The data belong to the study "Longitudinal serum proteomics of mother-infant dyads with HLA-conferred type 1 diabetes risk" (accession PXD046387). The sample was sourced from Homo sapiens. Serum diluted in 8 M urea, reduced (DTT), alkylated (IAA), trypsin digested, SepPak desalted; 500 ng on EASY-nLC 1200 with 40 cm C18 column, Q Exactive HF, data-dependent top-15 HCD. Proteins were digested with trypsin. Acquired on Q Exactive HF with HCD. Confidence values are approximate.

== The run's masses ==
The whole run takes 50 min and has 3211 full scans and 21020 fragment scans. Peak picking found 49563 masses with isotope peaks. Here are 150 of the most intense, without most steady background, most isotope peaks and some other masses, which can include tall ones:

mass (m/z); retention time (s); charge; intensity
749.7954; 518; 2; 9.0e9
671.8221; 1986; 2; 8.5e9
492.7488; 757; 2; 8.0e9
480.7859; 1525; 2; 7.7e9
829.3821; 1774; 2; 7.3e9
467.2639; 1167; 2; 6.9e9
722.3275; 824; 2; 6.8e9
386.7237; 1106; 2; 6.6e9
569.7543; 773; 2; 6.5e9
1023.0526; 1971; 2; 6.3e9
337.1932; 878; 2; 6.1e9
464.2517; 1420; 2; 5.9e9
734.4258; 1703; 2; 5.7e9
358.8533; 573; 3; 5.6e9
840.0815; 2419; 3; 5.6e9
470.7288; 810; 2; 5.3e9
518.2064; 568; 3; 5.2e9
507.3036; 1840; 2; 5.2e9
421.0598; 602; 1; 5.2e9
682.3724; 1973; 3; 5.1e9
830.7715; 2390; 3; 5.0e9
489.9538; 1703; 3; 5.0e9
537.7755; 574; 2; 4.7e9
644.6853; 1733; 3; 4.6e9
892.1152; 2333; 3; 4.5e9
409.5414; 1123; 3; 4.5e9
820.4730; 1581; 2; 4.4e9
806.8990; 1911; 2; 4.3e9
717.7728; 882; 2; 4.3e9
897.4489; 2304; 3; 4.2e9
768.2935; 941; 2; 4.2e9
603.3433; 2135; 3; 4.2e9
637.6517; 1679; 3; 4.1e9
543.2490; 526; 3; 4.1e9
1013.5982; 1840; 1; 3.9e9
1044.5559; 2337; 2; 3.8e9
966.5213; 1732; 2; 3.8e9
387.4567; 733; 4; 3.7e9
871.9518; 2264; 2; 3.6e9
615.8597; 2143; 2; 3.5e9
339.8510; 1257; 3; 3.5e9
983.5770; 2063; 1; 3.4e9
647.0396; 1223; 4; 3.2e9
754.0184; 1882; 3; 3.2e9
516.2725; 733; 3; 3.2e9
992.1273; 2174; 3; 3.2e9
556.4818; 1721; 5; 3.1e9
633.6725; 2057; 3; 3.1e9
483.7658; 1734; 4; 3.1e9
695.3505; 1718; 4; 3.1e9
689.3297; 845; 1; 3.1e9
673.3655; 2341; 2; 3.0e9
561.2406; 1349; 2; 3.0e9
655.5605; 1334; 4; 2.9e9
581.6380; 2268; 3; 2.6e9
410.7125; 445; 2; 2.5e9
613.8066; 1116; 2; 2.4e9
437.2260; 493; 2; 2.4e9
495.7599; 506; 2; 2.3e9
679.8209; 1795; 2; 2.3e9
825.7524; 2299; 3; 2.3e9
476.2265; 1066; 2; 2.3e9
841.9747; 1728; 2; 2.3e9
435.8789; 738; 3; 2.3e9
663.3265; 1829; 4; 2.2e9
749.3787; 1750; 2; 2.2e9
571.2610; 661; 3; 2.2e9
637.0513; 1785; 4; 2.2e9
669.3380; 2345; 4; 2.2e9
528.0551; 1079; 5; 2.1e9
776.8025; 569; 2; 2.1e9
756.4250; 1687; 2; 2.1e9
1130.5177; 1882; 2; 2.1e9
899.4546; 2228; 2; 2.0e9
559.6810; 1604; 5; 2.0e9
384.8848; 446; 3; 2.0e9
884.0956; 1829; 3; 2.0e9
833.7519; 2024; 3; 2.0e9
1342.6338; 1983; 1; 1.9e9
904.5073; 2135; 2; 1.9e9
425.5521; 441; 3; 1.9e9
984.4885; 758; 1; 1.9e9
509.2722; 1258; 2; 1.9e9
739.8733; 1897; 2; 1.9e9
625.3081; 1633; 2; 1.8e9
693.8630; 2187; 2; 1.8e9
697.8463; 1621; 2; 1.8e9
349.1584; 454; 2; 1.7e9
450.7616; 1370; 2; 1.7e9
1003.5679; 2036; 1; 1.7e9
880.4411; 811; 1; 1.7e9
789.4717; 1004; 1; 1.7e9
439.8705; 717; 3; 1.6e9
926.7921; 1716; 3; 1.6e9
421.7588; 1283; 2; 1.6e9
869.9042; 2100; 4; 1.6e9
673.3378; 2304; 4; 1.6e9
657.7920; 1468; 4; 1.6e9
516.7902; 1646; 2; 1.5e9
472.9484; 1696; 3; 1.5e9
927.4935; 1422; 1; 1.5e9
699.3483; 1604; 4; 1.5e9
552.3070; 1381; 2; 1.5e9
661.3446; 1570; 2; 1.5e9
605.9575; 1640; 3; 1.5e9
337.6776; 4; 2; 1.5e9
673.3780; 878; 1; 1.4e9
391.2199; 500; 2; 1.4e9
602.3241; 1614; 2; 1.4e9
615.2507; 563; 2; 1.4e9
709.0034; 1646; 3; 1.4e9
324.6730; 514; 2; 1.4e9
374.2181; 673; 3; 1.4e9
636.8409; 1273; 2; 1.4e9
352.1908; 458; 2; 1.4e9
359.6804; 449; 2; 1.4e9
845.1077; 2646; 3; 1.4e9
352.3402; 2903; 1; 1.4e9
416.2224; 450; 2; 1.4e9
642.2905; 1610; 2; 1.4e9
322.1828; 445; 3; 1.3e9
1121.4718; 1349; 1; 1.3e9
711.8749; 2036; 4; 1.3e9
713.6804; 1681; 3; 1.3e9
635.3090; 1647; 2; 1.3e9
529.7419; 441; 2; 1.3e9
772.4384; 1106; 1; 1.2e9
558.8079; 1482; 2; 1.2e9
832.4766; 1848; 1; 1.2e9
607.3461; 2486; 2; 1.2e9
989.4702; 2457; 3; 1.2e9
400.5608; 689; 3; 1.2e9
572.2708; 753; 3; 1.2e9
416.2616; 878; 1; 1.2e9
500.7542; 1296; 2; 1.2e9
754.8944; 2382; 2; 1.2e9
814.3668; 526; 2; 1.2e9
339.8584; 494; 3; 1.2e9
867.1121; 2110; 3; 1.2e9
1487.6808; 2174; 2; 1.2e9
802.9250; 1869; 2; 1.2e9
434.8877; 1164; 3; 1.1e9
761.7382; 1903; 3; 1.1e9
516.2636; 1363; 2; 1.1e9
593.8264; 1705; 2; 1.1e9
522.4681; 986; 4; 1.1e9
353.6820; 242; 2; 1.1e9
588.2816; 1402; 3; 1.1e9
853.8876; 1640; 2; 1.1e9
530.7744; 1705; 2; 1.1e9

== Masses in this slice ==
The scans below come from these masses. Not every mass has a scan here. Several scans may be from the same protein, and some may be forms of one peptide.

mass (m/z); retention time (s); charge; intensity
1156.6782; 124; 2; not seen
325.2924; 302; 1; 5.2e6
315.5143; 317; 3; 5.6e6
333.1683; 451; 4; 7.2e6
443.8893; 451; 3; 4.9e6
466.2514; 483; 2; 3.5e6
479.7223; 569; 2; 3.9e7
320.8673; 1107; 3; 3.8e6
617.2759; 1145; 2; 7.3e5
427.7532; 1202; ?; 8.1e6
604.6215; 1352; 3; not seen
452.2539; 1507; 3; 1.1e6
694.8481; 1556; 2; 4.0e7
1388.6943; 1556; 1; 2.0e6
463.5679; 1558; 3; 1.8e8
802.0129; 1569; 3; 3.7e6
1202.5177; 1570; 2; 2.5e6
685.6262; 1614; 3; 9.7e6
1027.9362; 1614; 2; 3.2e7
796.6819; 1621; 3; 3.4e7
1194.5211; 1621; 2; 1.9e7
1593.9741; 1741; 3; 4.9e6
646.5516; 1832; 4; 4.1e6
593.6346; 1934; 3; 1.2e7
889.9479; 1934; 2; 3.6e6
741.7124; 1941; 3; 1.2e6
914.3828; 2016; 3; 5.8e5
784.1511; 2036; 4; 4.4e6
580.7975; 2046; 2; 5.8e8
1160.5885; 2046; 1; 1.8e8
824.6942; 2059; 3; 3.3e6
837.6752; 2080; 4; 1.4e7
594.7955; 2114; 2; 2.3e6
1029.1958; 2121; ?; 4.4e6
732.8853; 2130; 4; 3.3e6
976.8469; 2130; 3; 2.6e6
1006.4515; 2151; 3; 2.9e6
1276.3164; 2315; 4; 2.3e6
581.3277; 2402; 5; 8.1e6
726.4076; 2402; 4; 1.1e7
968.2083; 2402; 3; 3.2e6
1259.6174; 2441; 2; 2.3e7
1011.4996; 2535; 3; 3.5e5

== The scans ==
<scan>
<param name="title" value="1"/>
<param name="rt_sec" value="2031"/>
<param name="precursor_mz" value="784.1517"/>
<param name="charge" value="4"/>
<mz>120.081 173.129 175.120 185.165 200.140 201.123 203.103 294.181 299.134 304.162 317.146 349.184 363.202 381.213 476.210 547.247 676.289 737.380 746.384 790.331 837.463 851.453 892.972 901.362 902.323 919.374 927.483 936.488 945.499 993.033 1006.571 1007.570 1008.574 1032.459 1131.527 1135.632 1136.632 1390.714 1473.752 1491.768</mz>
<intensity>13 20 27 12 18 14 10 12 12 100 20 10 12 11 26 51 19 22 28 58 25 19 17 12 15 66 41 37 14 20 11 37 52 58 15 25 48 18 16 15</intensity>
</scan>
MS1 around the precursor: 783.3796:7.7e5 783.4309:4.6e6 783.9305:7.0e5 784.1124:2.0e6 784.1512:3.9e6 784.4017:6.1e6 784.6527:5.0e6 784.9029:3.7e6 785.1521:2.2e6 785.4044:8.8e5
What it could be:
* SILQM(ox)SLDHHIVTPLTSLVIENEAGDER (confidence 99%)
Source protein: Inter-alpha-trypsin inhibitor heavy chain H2 (ITIH2, P19823)
Identified fragments:
a(2)	173.129
y(1)	175.120
b(2)	201.123
y(2)	304.162
y(4)	476.210
y(5)	547.247
y(6)	676.289
b(13)-H2O++	737.380
b(13)++	746.384
y(7)	790.331
b(15)++	851.453
b(16)-H2O++	892.972
y(8)-H2O	901.362
y(8)	919.374
b(17)-H2O++	936.488
b(17)++	945.499
b(18)-H2O++	993.033
y(9)	1032.459
y(10)	1131.527
b(12)	1390.714
b(13)-H2O	1473.752
b(13)	1491.768

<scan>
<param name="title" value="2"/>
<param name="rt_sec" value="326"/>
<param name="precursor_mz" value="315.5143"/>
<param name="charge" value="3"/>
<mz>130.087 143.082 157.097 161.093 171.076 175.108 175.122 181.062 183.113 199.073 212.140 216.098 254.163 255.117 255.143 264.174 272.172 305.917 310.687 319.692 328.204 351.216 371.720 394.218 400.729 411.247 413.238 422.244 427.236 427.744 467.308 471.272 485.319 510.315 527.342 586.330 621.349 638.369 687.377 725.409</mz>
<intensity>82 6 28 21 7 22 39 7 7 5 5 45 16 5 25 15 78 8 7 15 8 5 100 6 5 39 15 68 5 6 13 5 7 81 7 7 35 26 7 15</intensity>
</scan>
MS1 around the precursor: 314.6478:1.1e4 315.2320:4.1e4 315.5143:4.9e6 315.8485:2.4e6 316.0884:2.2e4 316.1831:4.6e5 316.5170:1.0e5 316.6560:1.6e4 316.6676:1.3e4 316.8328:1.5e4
What it could be:
* TTSQVRPR (confidence 99%)
Source protein: Platelet factor 4 (PF4, P02776) (or a close relative)
Identified fragments:
a(2)	175.108
int. SQ	216.098
y(2)-H2O	254.163
y(2)-NH3	255.143
y(4)++	264.174
y(2)	272.172
y(5)-NH3++	319.692
y(5)++	328.204
y(6)++	371.720
y(3)-NH3	411.247
y(7)-H2O++	413.238
y(7)++	422.244
y(4)-NH3	510.315
y(4)	527.342
y(5)-NH3	638.369
y(6)-NH3	725.409

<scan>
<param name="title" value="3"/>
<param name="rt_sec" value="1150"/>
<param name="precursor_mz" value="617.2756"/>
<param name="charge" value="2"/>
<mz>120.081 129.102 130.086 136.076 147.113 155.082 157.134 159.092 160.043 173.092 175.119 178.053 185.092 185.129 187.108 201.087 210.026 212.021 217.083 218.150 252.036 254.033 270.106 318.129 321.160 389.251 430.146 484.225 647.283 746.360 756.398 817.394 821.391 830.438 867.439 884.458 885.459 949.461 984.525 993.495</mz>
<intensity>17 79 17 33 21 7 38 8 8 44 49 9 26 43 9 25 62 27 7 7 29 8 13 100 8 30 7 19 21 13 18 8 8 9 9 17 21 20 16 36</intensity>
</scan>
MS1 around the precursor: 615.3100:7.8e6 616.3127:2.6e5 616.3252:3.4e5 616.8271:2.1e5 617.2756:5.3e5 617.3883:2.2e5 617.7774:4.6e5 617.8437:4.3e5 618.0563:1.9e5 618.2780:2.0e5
What it could be:
* AEDTAVYYCAK (confidence 99%)
Source protein: Immunoglobulin heavy variable 3-23 (IGHV3-23, P01764) (or a close relative)
Identified fragments:
y(1)-H2O	129.102
y(1)-NH3	130.086
imm. Y	136.076
y(1)	147.113
a(2)	173.092
b(2)	201.087
y(2)	218.150
y(3)	321.160
int. YYC	430.146
y(4)	484.225
y(5)	647.283
y(6)	746.360
y(7)	817.394

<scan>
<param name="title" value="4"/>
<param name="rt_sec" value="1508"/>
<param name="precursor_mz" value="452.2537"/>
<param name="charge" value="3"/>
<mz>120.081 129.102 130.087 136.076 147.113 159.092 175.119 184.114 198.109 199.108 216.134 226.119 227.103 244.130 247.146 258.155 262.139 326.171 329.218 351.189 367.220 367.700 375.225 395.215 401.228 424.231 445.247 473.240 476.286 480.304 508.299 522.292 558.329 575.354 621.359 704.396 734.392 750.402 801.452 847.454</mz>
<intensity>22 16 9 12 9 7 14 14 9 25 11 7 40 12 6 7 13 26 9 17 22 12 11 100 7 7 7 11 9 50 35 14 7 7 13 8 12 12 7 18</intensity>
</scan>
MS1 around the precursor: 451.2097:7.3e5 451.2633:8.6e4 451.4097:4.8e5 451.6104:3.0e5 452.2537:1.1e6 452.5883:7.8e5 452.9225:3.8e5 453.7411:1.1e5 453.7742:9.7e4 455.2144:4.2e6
What it could be:
* RTHLPEVFLS(fo)K (confidence 90%)
Source protein: Vitamin D-binding protein (GC, P02774)
Identified fragments:
imm. F	120.081
y(1)-H2O	129.102
y(1)-NH3	130.087
y(1)	147.113
b(3)++	198.109
int. PE-CO	199.108
int. PE	227.103
y(2)-H2O	244.130
int. VF	247.146
b(2)	258.155
y(2)	262.139
int. PEV	326.171
a(3)	367.220
b(6)++	367.700
y(3)	375.225
b(3)	395.215
y(7)++	424.231
int. PEVF	473.240
a(4)	480.304
b(4)	508.299
y(4)	522.292
y(5)	621.359
b(6)	734.392
y(6)	750.402
y(7)	847.454

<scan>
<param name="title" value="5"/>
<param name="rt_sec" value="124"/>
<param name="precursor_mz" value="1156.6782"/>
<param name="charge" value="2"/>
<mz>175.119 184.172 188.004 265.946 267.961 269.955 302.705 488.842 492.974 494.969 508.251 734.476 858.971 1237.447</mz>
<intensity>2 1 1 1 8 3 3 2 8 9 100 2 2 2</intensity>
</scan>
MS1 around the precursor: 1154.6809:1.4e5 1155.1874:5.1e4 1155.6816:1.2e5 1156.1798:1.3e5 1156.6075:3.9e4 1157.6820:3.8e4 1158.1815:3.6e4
What it could be: no confident match

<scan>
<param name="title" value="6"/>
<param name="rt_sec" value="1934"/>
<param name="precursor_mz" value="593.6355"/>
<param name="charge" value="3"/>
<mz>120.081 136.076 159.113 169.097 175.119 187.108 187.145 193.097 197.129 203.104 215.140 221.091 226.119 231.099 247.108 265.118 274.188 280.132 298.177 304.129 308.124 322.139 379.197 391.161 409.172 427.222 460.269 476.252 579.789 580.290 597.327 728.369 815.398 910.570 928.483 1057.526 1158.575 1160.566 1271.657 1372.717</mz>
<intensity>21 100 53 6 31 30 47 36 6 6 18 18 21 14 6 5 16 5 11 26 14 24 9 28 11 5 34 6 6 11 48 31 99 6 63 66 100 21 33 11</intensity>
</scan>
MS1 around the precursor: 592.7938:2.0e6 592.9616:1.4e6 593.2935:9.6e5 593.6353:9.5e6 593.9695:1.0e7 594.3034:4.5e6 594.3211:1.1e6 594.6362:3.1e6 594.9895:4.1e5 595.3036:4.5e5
What it could be:
* VSGYTLTELSMHWVR (confidence 99%)
Source protein: Immunoglobulin heavy variable 1-24 (IGHV1-24, A0A0C4DH33)
Identified fragments:
imm. Y	136.076
a(2)	159.113
b(2)-H2O	169.097
y(1)	175.119
b(2)	187.108
int. TL-CO	187.145
int. GY-CO	193.097
int. TL-H2O	197.129
int. TE-CO	203.104
int. TL	215.140
int. GY	221.091
b(3)-H2O	226.119
int. TE	231.099
int. YT-H2O	247.108
int. YT	265.118
y(2)	274.188
int. GYT-H2O	304.129
int. SGY	308.124
int. GYT	322.139
int. SGYT	409.172
y(3)	460.269
y(9)++	579.789
y(4)	597.327
y(5)	728.369
y(6)	815.398
y(7)	928.483
y(8)	1057.526
y(9)	1158.575
y(10)	1271.657
y(11)	1372.717

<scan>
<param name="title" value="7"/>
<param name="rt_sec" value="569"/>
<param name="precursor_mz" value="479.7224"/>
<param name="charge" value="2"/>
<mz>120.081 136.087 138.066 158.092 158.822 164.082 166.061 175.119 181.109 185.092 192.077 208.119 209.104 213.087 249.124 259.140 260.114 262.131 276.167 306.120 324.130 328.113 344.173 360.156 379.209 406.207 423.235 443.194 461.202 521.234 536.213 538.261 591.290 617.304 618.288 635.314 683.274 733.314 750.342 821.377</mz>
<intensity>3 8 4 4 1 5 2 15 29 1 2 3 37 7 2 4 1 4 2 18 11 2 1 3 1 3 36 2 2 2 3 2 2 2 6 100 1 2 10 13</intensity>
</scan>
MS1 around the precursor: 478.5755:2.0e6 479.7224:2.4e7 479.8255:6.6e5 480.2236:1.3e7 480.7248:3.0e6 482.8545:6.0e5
What it could be:
* HADPDFTR (confidence 99%)
Source protein: Inter-alpha-trypsin inhibitor heavy chain H2 (ITIH2, P19823)
Identified fragments:
imm. F	120.081
y(1)-NH3	158.092
y(1)	175.119
a(2)	181.109
int. DP-CO	185.092
b(2)	209.104
int. DP	213.087
int. FT	249.124
y(2)-NH3	259.140
y(2)	276.167
b(3)-H2O	306.120
b(3)	324.130
int. DPD	328.113
int. PDF	360.156
y(3)-NH3	406.207
y(3)	423.235
int. PDFT	461.202
y(4)-NH3	521.234
b(5)	536.213
y(4)	538.261
y(5)-H2O	617.304
y(5)-NH3	618.288
y(5)	635.314
b(6)	683.274
y(6)-NH3	733.314
y(6)	750.342
y(7)	821.377

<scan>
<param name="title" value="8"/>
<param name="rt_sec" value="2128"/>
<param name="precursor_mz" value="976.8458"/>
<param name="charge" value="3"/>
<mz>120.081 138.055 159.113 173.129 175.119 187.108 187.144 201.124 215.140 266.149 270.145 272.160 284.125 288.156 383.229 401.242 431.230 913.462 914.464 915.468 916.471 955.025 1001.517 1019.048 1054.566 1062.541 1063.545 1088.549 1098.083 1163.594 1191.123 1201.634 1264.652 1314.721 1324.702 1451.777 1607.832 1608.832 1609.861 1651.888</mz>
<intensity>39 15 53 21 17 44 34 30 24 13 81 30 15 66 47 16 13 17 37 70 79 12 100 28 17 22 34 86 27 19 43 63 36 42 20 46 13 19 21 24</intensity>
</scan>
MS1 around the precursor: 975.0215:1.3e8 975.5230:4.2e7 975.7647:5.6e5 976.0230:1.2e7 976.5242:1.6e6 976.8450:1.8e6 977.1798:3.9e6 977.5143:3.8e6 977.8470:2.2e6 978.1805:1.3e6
What it could be:
* SVTLFGESAGAASVSLHLLSPGSHSLFTR (confidence 99%)
Source protein: Cholinesterase (BCHE, P06276)
Identified fragments:
imm. F	120.081
a(2)	159.113
int. VT-CO	173.129
y(1)	175.119
b(2)	187.108
int. TL-CO	187.144
int. VT	201.124
int. TL	215.140
b(3)-H2O	270.145
b(3)	288.156
b(4)-H2O	383.229
b(4)	401.242
y(18)++	955.025
y(9)	1001.517
y(20)++	1019.048
y(21)++	1054.566
y(10)	1088.549
y(22)++	1098.083
y(24)++	1191.123
y(11)	1201.634
y(25)++	1264.652
y(12)	1314.721
y(13)	1451.777
y(15)	1651.888

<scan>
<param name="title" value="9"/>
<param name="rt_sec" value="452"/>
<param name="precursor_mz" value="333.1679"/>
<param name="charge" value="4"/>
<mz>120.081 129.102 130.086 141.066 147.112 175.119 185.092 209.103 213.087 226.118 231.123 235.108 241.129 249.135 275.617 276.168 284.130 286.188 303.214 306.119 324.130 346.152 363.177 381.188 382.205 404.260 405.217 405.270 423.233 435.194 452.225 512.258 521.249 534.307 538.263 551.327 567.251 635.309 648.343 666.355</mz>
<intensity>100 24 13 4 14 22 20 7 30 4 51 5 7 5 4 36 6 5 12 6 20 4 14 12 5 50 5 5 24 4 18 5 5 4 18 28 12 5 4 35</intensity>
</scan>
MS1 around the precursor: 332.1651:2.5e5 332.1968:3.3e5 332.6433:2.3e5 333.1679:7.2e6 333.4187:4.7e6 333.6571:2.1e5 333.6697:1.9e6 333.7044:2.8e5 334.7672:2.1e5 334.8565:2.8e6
What it could be:
* DKHADPDFTRK (confidence 99%)
Source protein: Inter-alpha-trypsin inhibitor heavy chain H2 (ITIH2, P19823)
Identified fragments:
imm. F	120.081
y(1)-H2O	129.102
y(1)-NH3	130.086
y(1)	147.112
int. DP-CO	185.092
int. HA	209.103
int. DP	213.087
b(2)-H2O	226.118
b(5)-NH3++	275.617
y(4)++	276.168
b(5)++	284.130
y(2)-NH3	286.188
y(2)	303.214
int. HAD	324.130
b(3)-H2O	363.177
b(3)	381.188
y(6)++	382.205
y(3)	404.260
b(4)-NH3	435.194
b(4)	452.225
y(4)-NH3	534.307
y(4)	551.327
b(5)	567.251
y(5)-H2O	648.343
y(5)	666.355

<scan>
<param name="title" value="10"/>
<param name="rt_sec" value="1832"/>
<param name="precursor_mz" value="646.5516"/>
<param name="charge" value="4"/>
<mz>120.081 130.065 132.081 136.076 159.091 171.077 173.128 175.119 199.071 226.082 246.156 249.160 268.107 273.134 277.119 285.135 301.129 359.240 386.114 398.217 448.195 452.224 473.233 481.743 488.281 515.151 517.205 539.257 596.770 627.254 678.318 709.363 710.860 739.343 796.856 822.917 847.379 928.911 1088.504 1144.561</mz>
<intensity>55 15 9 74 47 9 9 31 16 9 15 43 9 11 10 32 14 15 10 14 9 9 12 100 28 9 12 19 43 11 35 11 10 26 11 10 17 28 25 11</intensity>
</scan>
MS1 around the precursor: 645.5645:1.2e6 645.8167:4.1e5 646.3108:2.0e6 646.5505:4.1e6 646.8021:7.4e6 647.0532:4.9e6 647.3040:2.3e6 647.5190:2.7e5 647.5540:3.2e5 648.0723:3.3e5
What it could be:
* ESILFHYTDWVDDQRPENYR (confidence 99%)
Source protein: Cholinesterase (BCHE, P06276)
Identified fragments:
imm. F	120.081
imm. Y	136.076
imm. W	159.091
y(1)	175.119
b(2)-H2O	199.071
int. HY-CO	273.134
int. FH	285.135
int. HY	301.129
int. LFH	398.217
int. FHY	448.195
y(3)	452.224
y(7)-NH3++	473.233
y(7)++	481.743
int. HYTD	517.205
y(8)++	539.257
y(9)++	596.770
y(5)	678.318
b(6)-H2O	709.363
y(11)++	739.343
y(12)++	796.856
y(13)++	847.379
y(14)++	928.911
b(9)-H2O	1088.504

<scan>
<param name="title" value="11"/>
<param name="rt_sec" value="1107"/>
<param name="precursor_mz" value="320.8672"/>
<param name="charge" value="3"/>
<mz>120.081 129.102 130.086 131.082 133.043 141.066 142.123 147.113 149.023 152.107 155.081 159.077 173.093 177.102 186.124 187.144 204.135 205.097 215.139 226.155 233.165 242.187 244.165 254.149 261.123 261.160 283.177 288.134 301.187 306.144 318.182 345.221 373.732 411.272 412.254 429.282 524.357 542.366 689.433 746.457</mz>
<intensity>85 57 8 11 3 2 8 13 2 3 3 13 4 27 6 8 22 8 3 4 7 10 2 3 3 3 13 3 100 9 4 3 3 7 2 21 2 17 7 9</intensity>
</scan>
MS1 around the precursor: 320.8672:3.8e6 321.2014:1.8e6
What it could be:
* ITGFLKPGK (confidence 99%)
Source protein: Lipopolysaccharide-binding protein (LBP, P18428)
Identified fragments:
imm. F	120.081
y(1)-H2O	129.102
y(1)-NH3	130.086
int. TG-CO	131.082
int. TG-H2O	141.066
y(1)	147.113
int. PG	155.081
int. TG	159.077
int. GF-CO	177.102
y(2)-H2O	186.124
a(2)	187.144
y(2)	204.135
int. GF	205.097
b(2)	215.139
int. KP	226.155
int. FL-CO	233.165
int. LK	242.187
a(3)	244.165
b(3)-H2O	254.149
int. FL	261.160
y(3)-H2O	283.177
int. TGF-H2O	288.134
y(3)	301.187
int. TGF	306.144
int. GFL	318.182
y(6)++	345.221
y(7)++	373.732
y(4)-H2O	411.272
y(4)-NH3	412.254
y(4)	429.282
y(5)	542.366
y(6)	689.433
y(7)	746.457

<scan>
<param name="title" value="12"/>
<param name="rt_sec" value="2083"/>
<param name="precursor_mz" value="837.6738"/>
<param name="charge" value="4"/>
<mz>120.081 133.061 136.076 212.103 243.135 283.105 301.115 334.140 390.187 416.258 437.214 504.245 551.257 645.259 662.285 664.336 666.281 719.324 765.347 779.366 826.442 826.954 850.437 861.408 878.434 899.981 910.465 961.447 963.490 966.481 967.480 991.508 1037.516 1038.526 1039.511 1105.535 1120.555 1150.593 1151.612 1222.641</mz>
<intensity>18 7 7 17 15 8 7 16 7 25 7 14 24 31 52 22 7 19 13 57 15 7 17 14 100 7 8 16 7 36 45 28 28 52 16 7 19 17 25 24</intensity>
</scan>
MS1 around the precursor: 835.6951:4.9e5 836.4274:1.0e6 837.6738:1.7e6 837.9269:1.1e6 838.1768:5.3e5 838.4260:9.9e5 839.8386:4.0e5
What it could be: no confident match

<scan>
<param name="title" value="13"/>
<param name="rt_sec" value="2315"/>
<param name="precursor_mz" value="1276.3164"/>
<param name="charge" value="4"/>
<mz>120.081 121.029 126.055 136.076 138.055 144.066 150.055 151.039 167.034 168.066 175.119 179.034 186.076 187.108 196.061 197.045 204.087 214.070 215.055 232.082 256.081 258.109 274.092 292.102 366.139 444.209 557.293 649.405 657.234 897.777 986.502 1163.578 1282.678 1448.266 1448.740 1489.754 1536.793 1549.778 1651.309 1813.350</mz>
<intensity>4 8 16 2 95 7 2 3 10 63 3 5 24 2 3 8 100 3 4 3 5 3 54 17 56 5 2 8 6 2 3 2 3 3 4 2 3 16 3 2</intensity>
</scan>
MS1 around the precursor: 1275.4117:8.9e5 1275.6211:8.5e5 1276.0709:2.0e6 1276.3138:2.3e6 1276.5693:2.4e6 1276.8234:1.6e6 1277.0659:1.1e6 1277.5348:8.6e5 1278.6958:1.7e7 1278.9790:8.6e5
What it could be:
* SVQEIQATFFYFTPN(HexNAc4Hex5NeuAc2)KTEDTIFLR isolated at M+2 (confidence 90%)
Source protein: Alpha-1-acid glycoprotein 1 (ORM1, P02763) (or a close relative)
Identified fragments:
imm. F	120.081
imm. Y	136.076
oxonium HexNAc fragment	138.055
oxonium HexNAc fragment	144.066
oxonium HexNAc-2H2O	168.066
y(1)	175.119
oxonium HexNAc-H2O	186.076
b(2)	187.108
oxonium HexNAc	204.087
int. QE	258.109
oxonium NeuAc-H2O	274.092
oxonium NeuAc	292.102
oxonium HexHexNAc	366.139
b(4)	444.209
b(5)	557.293
y(5)	649.405
oxonium HexHexNAcNeuAc	657.234
b(9)-H2O	986.502
Y1++	1549.778
Y2++	1651.309
Y4++	1813.350

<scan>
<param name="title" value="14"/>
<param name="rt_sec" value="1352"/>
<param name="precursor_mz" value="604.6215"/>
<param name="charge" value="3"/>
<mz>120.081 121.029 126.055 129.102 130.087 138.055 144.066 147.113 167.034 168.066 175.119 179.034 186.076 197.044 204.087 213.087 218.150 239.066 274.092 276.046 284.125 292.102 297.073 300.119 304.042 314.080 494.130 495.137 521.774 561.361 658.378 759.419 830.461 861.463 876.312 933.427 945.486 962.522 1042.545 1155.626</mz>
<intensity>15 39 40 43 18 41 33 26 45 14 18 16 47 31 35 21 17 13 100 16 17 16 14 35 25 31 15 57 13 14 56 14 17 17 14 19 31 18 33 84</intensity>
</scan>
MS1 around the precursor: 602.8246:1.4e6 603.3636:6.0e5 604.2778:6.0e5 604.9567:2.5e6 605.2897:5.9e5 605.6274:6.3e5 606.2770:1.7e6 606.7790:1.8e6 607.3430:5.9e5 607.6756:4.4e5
What it could be:
* LPDATPTELAK plus O-linked sugar of composition HexNAc1Hex1NeuAc1 (+656.228 Da), site not determined (confidence 90%)
Source protein: Vitamin D-binding protein (GC, P02774)
Identified fragments:
y(1)-H2O	129.102
y(1)-NH3	130.087
oxonium HexNAc fragment	138.055
oxonium HexNAc fragment	144.066
y(1)	147.113
oxonium HexNAc-2H2O	168.066
oxonium HexNAc-H2O	186.076
oxonium HexNAc	204.087
int. PD	213.087
y(2)	218.150
oxonium NeuAc-H2O	274.092
int. PDA	284.125
oxonium NeuAc	292.102
y(10)++	521.774
y(6)	658.378
y(7)	759.419
y(8)	830.461
y(9)	945.486
y(10)	1042.545
Y0	1155.626

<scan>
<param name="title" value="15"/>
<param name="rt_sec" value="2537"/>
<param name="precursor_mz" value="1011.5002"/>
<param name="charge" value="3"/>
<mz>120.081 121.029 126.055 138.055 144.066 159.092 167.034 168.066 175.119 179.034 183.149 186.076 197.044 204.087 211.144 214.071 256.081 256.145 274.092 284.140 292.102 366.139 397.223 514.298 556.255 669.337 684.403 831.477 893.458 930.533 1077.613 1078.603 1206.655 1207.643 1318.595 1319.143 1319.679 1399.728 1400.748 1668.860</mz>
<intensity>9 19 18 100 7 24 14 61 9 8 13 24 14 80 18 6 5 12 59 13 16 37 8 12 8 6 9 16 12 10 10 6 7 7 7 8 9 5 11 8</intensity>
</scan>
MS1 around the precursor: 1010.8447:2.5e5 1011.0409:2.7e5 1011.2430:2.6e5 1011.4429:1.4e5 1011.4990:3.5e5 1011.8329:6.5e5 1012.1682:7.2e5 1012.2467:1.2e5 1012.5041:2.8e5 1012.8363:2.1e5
What it could be:
* LPWPEWMGVMHGYEIEFVFGLPLER (confidence 90%)
Source protein: Cholinesterase (BCHE, P06276)
Identified fragments:
imm. F	120.081
imm. W	159.092
y(1)	175.119
a(2)	183.149
b(2)	211.144
b(3)	397.223
y(4)	514.298
y(6)	684.403
y(7)	831.477
y(8)	930.533
y(9)	1077.613
y(10)	1206.655
y(14)	1668.860

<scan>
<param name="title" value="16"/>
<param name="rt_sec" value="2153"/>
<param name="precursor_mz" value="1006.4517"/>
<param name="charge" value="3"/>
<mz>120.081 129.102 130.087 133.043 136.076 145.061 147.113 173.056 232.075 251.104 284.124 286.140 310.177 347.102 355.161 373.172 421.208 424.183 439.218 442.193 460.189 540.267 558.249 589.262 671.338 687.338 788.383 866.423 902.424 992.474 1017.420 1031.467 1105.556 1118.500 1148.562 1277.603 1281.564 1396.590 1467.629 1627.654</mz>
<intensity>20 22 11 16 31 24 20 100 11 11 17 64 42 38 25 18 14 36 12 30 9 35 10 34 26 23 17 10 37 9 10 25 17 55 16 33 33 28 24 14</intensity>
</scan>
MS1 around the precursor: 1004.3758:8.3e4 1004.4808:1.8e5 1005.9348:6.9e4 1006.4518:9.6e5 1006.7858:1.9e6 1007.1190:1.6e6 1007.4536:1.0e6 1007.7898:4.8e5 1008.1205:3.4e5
What it could be:
* (carb)-ELSSFIDKGQELC(cam)ADYSENTFTEYK (confidence 90%)
Source protein: Vitamin D-binding protein (GC, P02774)
Identified fragments:
imm. F	120.081
y(1)-H2O	129.102
y(1)-NH3	130.087
imm. C(cam)	133.043
imm. Y	136.076
a(1)	145.061
y(1)	147.113
b(1)	173.056
int. C(cam)A	232.075
int. YS	251.104
b(2)	286.140
y(2)	310.177
int. C(cam)AD	347.102
b(3)-H2O	355.161
b(3)	373.172
y(3)-H2O	421.208
y(3)	439.218
b(4)-H2O	442.193
int. LC(cam)AD	460.189
y(4)	540.267
b(5)-H2O	589.262
y(5)	687.338
y(6)	788.383
y(7)	902.424
y(8)	1031.467
y(9)	1118.500
b(10)	1148.562
b(11)	1277.603
y(10)	1281.564
y(11)	1396.590
y(12)	1467.629
y(13)	1627.654

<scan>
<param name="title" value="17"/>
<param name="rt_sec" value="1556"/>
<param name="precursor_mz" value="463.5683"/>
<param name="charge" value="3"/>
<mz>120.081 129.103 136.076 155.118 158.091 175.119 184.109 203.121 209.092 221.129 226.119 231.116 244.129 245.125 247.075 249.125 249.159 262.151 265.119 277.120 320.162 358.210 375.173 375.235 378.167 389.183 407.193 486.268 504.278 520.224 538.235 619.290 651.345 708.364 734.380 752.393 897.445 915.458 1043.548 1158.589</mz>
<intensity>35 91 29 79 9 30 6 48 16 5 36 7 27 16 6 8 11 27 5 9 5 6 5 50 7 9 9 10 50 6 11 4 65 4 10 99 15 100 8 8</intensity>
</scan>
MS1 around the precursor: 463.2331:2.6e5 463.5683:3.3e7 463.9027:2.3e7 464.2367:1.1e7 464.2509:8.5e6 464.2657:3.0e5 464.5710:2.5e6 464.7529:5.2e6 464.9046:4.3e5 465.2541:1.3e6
What it could be:
* VMDKYTFELSR (confidence 99%)
Source protein: Vitamin D-binding protein (GC, P02774)
Identified fragments:
imm. F	120.081
imm. Y	136.076
y(1)-NH3	158.091
y(1)	175.119
a(2)	203.121
int. TF-CO	221.129
b(2)	231.116
y(4)-NH3++	244.129
y(2)-NH3	245.125
int. MD	247.075
int. TF	249.125
y(2)	262.151
int. YT	265.119
int. FE	277.120
y(3)-NH3	358.210
y(3)	375.235
int. TFE	378.167
int. DKY	407.193
y(4)-H2O	486.268
y(4)	504.278
int. MDKY	538.235
b(5)-H2O	619.290
y(5)	651.345
y(6)-H2O	734.380
y(6)	752.393
y(7)-H2O	897.445
y(7)	915.458
y(8)	1043.548
y(9)	1158.589

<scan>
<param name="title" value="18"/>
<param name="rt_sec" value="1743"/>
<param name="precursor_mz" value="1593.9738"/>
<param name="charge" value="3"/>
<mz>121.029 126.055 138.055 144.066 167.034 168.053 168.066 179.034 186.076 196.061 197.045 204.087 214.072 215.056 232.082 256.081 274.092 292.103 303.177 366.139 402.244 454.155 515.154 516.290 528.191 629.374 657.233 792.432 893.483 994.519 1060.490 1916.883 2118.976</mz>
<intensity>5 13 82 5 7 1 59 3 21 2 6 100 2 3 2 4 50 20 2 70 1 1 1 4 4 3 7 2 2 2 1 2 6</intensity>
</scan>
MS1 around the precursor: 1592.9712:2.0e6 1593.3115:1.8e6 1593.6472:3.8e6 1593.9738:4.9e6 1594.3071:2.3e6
What it could be: unidentified

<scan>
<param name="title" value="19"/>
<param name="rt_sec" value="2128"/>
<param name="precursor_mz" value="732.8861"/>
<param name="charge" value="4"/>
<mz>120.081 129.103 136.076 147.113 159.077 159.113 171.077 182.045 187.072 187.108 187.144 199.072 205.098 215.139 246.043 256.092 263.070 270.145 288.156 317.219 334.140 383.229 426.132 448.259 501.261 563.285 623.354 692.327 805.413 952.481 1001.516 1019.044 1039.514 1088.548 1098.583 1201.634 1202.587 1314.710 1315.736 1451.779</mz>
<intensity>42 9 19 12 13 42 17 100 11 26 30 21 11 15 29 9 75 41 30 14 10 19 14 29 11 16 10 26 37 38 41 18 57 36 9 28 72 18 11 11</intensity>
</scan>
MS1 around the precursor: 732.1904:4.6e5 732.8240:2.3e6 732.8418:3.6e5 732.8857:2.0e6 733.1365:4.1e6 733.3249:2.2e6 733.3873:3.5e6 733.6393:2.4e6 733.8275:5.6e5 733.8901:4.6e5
The same neutral mass as scan 8, in a different charge state and at about the same time. Shared peaks include that scan's b(2), b(3), y(9), y(10), y(11), y(12), y(13) and y(20)++.
What it could be:
* SVTLFGESAGAASVSLHLLSPGSHSLFTR (confidence 90%)
Source protein: Cholinesterase (BCHE, P06276)
Identified fragments:
imm. F	120.081
a(2)	159.113
b(2)	187.108
b(3)-H2O	270.145
b(3)	288.156
int. FGE	334.140
b(4)-H2O	383.229
y(9)++	501.261
y(5)	623.354
y(9)	1001.516
y(20)++	1019.044
y(10)	1088.548
y(11)	1201.634
y(12)	1314.710
y(13)	1451.779
Likely also present: DM(ox)YSFLEDMGLK, charge 2, m/z 732.82; its peaks: y(1) 147.113, b(2) 263.070, y(3) 317.219, b(3) 426.132, y(4) 448.259, y(5) 563.285, y(6) 692.327, y(7) 805.413, y(8) 952.481, y(9) 1039.514

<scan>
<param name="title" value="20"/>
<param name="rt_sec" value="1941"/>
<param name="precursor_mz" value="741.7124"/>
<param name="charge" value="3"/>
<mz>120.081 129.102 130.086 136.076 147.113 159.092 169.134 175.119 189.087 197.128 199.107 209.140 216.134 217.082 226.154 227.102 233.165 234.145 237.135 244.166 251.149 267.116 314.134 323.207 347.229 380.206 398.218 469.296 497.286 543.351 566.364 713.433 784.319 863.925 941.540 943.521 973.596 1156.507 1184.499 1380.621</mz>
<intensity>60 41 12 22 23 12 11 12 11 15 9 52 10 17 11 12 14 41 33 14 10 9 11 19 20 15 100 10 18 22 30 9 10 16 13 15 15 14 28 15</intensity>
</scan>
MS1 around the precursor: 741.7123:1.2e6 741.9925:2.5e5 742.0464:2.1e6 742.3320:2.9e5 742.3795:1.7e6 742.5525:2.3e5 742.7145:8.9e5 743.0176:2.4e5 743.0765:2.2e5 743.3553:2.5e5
What it could be:
* FLHVPDTFEGHFD(-h2o)GVPVISK (confidence 35%)
Source protein: Inter-alpha-trypsin inhibitor heavy chain H2 (ITIH2, P19823), if the peptide is right
Identified fragments:
imm. F	120.081
y(1)-H2O	129.102
y(1)-NH3	130.086
y(1)	147.113
int. VP-CO	169.134
int. DT-CO	189.087
int. VP	197.128
int. HV-CO	209.140
y(2)-H2O	216.134
int. DT	217.082
a(2)	233.165
y(2)	234.145
int. HV	237.135
int. LH	251.149
int. PDT	314.134
y(3)	347.229
b(3)-H2O	380.206
b(3)	398.218
b(4)	497.286
y(5)	543.351
y(16)++	863.925
y(9)	943.521

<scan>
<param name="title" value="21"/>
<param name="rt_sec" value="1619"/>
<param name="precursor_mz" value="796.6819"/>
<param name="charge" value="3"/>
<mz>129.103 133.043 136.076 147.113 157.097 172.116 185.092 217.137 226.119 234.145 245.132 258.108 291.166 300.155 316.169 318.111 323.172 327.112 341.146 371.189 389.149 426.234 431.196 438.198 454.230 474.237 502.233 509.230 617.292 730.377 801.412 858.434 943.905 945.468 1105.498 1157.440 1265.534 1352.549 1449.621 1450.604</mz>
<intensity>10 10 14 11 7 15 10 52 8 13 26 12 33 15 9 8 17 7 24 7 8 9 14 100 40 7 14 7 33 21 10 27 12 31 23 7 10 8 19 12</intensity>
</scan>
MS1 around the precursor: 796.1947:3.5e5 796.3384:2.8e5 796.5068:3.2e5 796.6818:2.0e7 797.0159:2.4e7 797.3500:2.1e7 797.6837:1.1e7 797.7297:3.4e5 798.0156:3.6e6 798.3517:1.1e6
What it could be:
* MLADAPPQDPSC(cam)C(cam)SGALYYGSK (confidence 99%)
Source protein: Inter-alpha-trypsin inhibitor heavy chain H2 (ITIH2, P19823)
Identified fragments:
y(1)-H2O	129.103
imm. C(cam)	133.043
imm. Y	136.076
y(1)	147.113
int. PS-CO	157.097
int. PS	185.092
a(2)	217.137
int. PQ	226.119
y(2)	234.145
b(2)	245.132
int. ADA	258.108
y(3)	291.166
int. LAD	300.155
b(3)	316.169
int. PPQ	323.172
int. PQD	341.146
b(4)	431.196
int. PPQD	438.198
y(4)	454.230
a(5)	474.237
b(5)	502.233
y(5)	617.292
y(6)	730.377
y(7)	801.412
y(8)	858.434
y(17)++	943.905
y(9)	945.468
y(10)	1105.498
y(11)	1265.534
y(12)	1352.549
y(13)	1449.621

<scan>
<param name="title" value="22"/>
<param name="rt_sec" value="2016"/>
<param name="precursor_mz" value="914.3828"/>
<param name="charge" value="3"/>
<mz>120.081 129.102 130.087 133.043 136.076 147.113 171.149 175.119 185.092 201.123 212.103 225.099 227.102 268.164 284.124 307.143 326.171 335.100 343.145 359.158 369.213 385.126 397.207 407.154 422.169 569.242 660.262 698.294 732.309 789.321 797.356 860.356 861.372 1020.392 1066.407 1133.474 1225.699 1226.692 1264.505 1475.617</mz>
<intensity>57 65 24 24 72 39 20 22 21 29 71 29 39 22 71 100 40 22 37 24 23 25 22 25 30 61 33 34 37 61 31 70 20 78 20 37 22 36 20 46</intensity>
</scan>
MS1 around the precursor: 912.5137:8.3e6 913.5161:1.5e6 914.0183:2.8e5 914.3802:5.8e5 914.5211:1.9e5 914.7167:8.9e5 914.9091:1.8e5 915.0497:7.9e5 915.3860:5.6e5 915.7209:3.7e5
What it could be:
* C(cam)SSPEVYGADISPNMLC(cam)AGYFDC(cam)K (confidence 99%)
Source protein: Hepatocyte growth factor activator serine protease (HGFAC, Q04756)
Identified fragments:
imm. F	120.081
y(1)-H2O	129.102
y(1)-NH3	130.087
a(1)	133.043
imm. Y	136.076
y(1)	147.113
int. SP	185.092
int. IS	201.123
int. PN	212.103
int. PE	227.102
y(2)	307.143
int. PEV	326.171
b(3)	335.100
int. PNM	343.145
int. YGAD	407.154
y(3)	422.169
y(4)	569.242
b(6)	660.262
y(5)	732.309
y(6)	789.321
y(7)	860.356
y(8)	1020.392
b(10)	1066.407
y(9)	1133.474
y(10)	1264.505
y(12)	1475.617

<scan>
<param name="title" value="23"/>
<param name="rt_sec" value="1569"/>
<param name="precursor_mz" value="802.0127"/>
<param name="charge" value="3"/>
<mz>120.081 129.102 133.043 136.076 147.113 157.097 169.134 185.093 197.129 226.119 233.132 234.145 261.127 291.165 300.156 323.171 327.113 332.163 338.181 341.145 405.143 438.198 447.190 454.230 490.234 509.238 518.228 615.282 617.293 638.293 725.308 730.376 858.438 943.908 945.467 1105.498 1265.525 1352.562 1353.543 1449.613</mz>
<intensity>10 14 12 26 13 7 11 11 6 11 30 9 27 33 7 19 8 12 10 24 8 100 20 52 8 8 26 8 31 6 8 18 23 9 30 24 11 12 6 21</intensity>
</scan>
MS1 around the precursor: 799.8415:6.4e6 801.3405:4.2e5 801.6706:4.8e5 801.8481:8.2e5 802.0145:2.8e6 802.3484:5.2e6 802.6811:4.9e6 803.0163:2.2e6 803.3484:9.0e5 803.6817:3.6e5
Against scan 21, the neutral mass is about 15.99 Da heavier. Recurring here: scan 21's y(6), y(8), y(9), y(10), y(11), y(12), y(13) and y(17)++. Moved by the same mass: scan 21's b(2) to 261.127, b(3) to 332.163, b(4) to 447.190, b(5) to 518.228.
What it could be:
* M(ox)LADAPPQDPSC(cam)C(cam)SGALYYGSK (confidence 99%)
Source protein: Inter-alpha-trypsin inhibitor heavy chain H2 (ITIH2, P19823)
Identified fragments:
y(1)-H2O	129.102
imm. C(cam)	133.043
imm. Y	136.076
y(1)	147.113
int. PS-CO	157.097
int. PS	185.093
b(2)-CH4SO	197.129
int. PQ	226.119
a(2)	233.132
y(2)	234.145
b(2)	261.127
y(3)	291.165
int. LAD	300.156
int. PPQ	323.171
b(3)	332.163
int. PQD	341.145
int. PPQD	438.198
b(4)	447.190
y(4)	454.230
a(5)	490.234
b(5)	518.228
b(6)	615.282
y(5)	617.293
y(13)++	725.308
y(6)	730.376
y(8)	858.438
y(17)++	943.908
y(9)	945.467
y(10)	1105.498
y(11)	1265.525
y(12)	1352.562
y(13)	1449.613

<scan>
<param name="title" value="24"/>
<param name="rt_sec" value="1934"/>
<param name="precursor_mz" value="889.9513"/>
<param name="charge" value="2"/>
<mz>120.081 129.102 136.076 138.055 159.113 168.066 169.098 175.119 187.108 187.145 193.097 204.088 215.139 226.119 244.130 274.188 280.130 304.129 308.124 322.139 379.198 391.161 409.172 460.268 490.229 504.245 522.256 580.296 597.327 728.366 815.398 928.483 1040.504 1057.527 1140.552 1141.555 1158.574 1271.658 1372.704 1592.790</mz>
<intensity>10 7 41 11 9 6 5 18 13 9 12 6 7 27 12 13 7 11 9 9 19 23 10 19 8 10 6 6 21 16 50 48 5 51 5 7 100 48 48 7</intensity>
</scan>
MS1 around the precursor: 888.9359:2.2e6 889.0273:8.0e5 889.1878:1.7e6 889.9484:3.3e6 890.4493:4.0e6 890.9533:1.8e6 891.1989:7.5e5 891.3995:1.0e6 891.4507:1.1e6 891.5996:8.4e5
Same neutral mass as scan 6, at another charge and at about the same time. The peaks in common include scan 6's y(4), y(5), y(6), y(7), y(8), y(9), y(10) and y(11).
What it could be:
* VSGYTLTELSMHWVR (confidence 99%)
Source protein: Immunoglobulin heavy variable 1-24 (IGHV1-24, A0A0C4DH33)
Identified fragments:
imm. Y	136.076
a(2)	159.113
b(2)-H2O	169.098
y(1)	175.119
b(2)	187.108
int. TL-CO	187.145
int. TL	215.139
b(3)-H2O	226.119
b(3)	244.130
y(2)	274.188
int. GYT-H2O	304.129
int. SGY	308.124
int. GYT	322.139
int. SGYT	409.172
y(3)	460.268
b(5)-H2O	490.229
y(4)-NH3	580.296
y(4)	597.327
y(5)	728.366
y(6)	815.398
y(7)	928.483
y(8)-NH3	1040.504
y(8)	1057.527
y(9)-NH3	1141.555
y(9)	1158.574
y(10)	1271.658
y(11)	1372.704
y(13)	1592.790

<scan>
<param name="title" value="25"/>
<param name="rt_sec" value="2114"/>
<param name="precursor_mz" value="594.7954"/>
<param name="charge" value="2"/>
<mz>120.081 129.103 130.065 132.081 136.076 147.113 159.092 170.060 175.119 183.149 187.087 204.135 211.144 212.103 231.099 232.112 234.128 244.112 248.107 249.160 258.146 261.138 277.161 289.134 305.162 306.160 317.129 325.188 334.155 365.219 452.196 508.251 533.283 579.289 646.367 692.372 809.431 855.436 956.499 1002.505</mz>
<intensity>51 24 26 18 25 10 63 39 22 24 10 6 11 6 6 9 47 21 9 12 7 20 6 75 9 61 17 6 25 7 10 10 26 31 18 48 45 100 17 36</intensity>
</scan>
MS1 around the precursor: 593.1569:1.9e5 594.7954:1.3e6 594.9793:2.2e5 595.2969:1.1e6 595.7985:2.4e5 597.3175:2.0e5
What it could be:
* WFYIAS(fo)AFR (confidence 85%)
Source protein: Alpha-1-acid glycoprotein 1 (ORM1, P02763) (or a close relative)
Identified fragments:
imm. F	120.081
imm. Y	136.076
imm. W	159.092
y(1)	175.119
y(2)-NH3	305.162
a(2)	306.160
b(2)	334.155
y(4)	508.251
y(5)	579.289
y(6)	692.372
y(7)	855.436
y(8)	1002.505

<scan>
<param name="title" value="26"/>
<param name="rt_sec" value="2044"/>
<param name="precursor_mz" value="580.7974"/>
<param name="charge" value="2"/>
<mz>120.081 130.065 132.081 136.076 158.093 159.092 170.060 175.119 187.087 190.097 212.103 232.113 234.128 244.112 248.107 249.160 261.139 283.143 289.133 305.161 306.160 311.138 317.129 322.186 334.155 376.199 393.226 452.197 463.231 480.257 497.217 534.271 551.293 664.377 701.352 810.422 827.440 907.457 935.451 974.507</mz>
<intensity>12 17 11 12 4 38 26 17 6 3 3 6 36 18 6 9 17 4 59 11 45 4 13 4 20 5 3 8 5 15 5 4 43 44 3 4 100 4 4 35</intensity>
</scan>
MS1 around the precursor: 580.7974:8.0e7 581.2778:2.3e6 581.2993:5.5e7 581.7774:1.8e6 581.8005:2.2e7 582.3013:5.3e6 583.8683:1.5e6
Against scan 25, the neutral mass is about 28.00 Da lighter. Shared peaks include scan 25's b(2) and y(1). Shifted by that mass: that scan's y(4) to 480.257, y(5) to 551.293, y(6) to 664.377, y(7) to 827.440, y(8) to 974.507.
What it could be:
* WFYIASAFR (confidence 99%)
Source protein: Alpha-1-acid glycoprotein 1 (ORM1, P02763) (or a close relative)
Identified fragments:
imm. F	120.081
imm. Y	136.076
y(1)-NH3	158.093
imm. W	159.092
y(1)	175.119
int. FY-CO	283.143
y(2)-NH3	305.161
a(2)	306.160
int. FY	311.138
y(2)	322.186
b(2)	334.155
y(3)-NH3	376.199
y(3)	393.226
y(4)-NH3	463.231
y(4)	480.257
b(3)	497.217
y(5)-NH3	534.271
y(5)	551.293
y(6)	664.377
y(7)	827.440
y(8)	974.507

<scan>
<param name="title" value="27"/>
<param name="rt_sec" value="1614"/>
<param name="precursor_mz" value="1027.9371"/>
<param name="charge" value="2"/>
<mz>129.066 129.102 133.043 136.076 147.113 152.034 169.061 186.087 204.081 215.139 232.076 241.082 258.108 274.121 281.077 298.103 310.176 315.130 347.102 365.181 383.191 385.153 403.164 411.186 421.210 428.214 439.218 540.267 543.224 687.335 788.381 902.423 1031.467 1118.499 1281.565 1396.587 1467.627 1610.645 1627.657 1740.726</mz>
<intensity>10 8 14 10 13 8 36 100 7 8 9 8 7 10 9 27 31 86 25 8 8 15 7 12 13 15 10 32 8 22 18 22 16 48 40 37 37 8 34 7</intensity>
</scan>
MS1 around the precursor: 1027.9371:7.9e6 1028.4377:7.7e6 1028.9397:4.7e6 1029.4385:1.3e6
Against scan 16, this peptide measures about 962.47 Da lighter. Shared peaks include that scan's y(6), y(7), y(8), y(9), y(10), y(11), y(12) and y(13). Shifted by that mass: scan 16's b(10) to 186.087 (b(2) here), b(11) to 315.130 (b(3) here).
What it could be:
* GQELC(cam)ADYSENTFTEYK (confidence 99%)
Source protein: Vitamin D-binding protein (GC, P02774)
Identified fragments:
y(1)-H2O	129.102
imm. C(cam)	133.043
imm. Y	136.076
y(1)	147.113
b(2)-NH3	169.061
b(2)	186.087
int. C(cam)A-CO	204.081
int. C(cam)A	232.076
int. QE	258.108
int. LC(cam)	274.121
b(3)-NH3	298.103
y(2)	310.176
b(3)	315.130
int. C(cam)AD	347.102
int. ELC(cam)-H2O	385.153
int. ELC(cam)	403.164
b(4)-NH3	411.186
y(3)-H2O	421.210
b(4)	428.214
y(3)	439.218
y(4)	540.267
y(5)	687.335
y(6)	788.381
y(7)	902.423
y(8)	1031.467
y(9)	1118.499
y(10)	1281.565
y(11)	1396.587
y(12)	1467.627
y(13)-NH3	1610.645
y(13)	1627.657
y(14)	1740.726

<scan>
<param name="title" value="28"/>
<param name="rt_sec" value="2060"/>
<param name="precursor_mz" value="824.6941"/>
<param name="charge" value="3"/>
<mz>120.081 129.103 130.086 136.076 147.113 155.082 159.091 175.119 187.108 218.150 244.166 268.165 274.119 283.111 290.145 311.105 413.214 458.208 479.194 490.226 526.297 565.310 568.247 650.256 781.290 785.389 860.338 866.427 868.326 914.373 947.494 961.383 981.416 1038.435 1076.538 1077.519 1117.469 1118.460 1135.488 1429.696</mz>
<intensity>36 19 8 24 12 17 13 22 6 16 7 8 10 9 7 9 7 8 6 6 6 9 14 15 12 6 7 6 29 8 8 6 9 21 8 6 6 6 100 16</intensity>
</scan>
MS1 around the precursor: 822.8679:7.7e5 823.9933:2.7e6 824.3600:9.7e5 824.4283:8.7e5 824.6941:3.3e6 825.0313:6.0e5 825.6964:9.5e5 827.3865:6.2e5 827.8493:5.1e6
What it could be: no confident match

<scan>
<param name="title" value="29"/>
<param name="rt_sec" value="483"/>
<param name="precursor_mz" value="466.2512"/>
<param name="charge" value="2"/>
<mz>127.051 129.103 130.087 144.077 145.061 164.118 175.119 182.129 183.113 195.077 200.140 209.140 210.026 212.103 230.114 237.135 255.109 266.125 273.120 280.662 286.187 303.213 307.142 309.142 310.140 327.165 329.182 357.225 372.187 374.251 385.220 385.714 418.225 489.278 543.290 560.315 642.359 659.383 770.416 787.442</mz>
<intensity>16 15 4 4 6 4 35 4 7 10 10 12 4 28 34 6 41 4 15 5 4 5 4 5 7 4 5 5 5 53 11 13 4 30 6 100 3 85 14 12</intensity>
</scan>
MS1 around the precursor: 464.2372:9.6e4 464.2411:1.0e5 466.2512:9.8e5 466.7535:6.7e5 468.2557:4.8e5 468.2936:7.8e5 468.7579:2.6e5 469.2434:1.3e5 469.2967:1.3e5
What it could be:
* (carb)-TQVADAKR (confidence 90%)
Source protein: Inter-alpha-trypsin inhibitor heavy chain H2 (ITIH2, P19823)
Identified fragments:
b(1)	145.061
y(1)	175.119
int. AK	200.140
b(2)-H2O	255.109
b(2)	273.120
y(5)++	280.662
y(2)-NH3	286.187
y(2)	303.213
y(3)-NH3	357.225
b(3)	372.187
y(3)	374.251
y(7)-H2O++	385.220
y(7)-NH3++	385.714
y(4)	489.278
y(5)-NH3	543.290
y(5)	560.315
y(6)-NH3	642.359
y(6)	659.383
y(7)-NH3	770.416
y(7)	787.442

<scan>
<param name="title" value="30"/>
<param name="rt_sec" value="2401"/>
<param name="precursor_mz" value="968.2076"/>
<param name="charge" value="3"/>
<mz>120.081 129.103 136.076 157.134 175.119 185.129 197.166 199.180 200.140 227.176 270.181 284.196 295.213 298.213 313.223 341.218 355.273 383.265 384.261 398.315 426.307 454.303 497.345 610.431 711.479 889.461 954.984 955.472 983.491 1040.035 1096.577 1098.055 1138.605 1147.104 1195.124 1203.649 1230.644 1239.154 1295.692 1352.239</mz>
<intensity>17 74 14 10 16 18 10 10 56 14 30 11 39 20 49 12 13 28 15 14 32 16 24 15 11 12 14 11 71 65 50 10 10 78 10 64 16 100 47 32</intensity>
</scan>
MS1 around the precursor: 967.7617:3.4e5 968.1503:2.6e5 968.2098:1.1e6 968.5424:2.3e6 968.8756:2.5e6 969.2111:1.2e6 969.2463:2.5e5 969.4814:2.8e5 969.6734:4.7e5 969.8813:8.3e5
What it could be:
* AKLIALTLLGMGLALFRNHQSSYQTR (confidence 90%)
Source protein: Serum paraoxonase/arylesterase 1 (PON1, P27169)
Identified fragments:
imm. F	120.081
imm. Y	136.076
int. IA-CO	157.134
y(1)	175.119
int. IA	185.129
int. LI-CO	199.180
b(2)	200.140
int. LI	227.176
int. LLG	284.196
b(3)-H2O	295.213
int. LIA	298.213
b(3)	313.223
int. KLI	355.273
a(4)	398.315
b(4)	426.307
b(5)	497.345
b(6)	610.431
b(7)	711.479
y(15)++	889.461
y(16)++	954.984
y(17)++	983.491
y(18)++	1040.035
y(19)++	1096.577
y(20)++	1147.104
y(21)-NH3++	1195.124
y(21)++	1203.649
y(22)-NH3++	1230.644
y(22)++	1239.154
y(23)++	1295.692
y(24)++	1352.239

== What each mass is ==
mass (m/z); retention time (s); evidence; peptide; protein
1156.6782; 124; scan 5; not assigned; -
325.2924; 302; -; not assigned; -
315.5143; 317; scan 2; TTSQVRPR; PF4 (or a close relative)
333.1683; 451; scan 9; DKHADPDFTRK; ITIH2
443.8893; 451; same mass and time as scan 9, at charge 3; DKHADPDFTRK; ITIH2
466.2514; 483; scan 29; (carb)-TQVADAKR; ITIH2
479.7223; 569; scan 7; HADPDFTR; ITIH2
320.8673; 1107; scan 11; ITGFLKPGK; LBP
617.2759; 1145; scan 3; AEDTAVYYCAK; IGHV3-23 (or a close relative)
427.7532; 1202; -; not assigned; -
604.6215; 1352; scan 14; LPDATPTELAK with O-linked sugar of composition HexNAc1Hex1NeuAc1 (+656.228 Da) (unlocalised); GC
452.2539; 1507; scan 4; RTHLPEVFLS(fo)K; GC
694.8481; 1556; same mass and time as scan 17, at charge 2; VMDKYTFELSR; GC
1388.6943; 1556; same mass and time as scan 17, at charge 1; VMDKYTFELSR; GC
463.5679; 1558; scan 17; VMDKYTFELSR; GC
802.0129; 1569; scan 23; M(ox)LADAPPQDPSC(cam)C(cam)SGALYYGSK; ITIH2
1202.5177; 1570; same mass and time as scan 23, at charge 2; M(ox)LADAPPQDPSC(cam)C(cam)SGALYYGSK; ITIH2
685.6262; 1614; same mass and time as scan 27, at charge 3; GQELC(cam)ADYSENTFTEYK; GC
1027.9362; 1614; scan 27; GQELC(cam)ADYSENTFTEYK; GC
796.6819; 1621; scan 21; MLADAPPQDPSC(cam)C(cam)SGALYYGSK; ITIH2
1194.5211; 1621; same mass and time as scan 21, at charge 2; MLADAPPQDPSC(cam)C(cam)SGALYYGSK; ITIH2
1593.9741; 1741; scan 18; not assigned; -
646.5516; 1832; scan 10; ESILFHYTDWVDDQRPENYR; BCHE
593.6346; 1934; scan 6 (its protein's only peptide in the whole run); VSGYTLTELSMHWVR; IGHV1-24 (rests on one peptide)
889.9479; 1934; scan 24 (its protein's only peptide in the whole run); VSGYTLTELSMHWVR; IGHV1-24 (rests on one peptide)
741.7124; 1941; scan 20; FLHVPDTFEGHFD(-h2o)GVPVISK (only a guess); ITIH2, if the peptide is right
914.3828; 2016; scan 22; C(cam)SSPEVYGADISPNMLC(cam)AGYFDC(cam)K; HGFAC
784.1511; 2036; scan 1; SILQM(ox)SLDHHIVTPLTSLVIENEAGDER; ITIH2
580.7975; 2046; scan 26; WFYIASAFR; ORM1 (or a close relative)
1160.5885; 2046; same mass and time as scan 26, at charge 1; WFYIASAFR; ORM1 (or a close relative)
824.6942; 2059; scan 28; not assigned; -
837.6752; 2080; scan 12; not assigned; -
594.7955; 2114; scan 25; WFYIAS(fo)AFR; ORM1 (or a close relative)
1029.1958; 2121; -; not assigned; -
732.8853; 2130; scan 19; SVTLFGESAGAASVSLHLLSPGSHSLFTR; BCHE
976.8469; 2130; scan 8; SVTLFGESAGAASVSLHLLSPGSHSLFTR; BCHE
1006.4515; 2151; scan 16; (carb)-ELSSFIDKGQELC(cam)ADYSENTFTEYK; GC
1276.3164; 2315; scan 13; SVQEIQATFFYFTPN(HexNAc4Hex5NeuAc2)KTEDTIFLR isolated at M+2; ORM1 (or a close relative)
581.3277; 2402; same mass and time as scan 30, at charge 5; AKLIALTLLGMGLALFRNHQSSYQTR; PON1
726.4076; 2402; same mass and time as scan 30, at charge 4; AKLIALTLLGMGLALFRNHQSSYQTR; PON1
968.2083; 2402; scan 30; AKLIALTLLGMGLALFRNHQSSYQTR; PON1
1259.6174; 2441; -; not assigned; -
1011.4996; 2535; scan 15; LPWPEWMGVMHGYEIEFVFGLPLER; BCHE

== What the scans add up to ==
- Scans 1, 7, 9, 21, 23 and 29: 5 peptides of Inter-alpha-trypsin inhibitor heavy chain H2 (ITIH2, P19823). These scans cover residues 368-375, 572-582 and 611-660 of its 946 residues. Scan 20 may belong here too.
- Scans 4, 14, 16, 17 and 27: 5 peptides of Vitamin D-binding protein (GC, P02774). These scans cover residues 342-363, 395-419 and 430-440 of its 474 residues.
- Scans 8, 10, 15 and 19: 3 peptides of Cholinesterase (BCHE, P06276). These scans cover residues 219-247, 395-414 and 456-480 of its 602 residues.
- Scans 13, 25 and 26: 2 peptides of Alpha-1-acid glycoprotein 1 (ORM1, P02763). These scans cover residues 43-51 and 58-81 of its 201 residues. Each could also come from a close relative.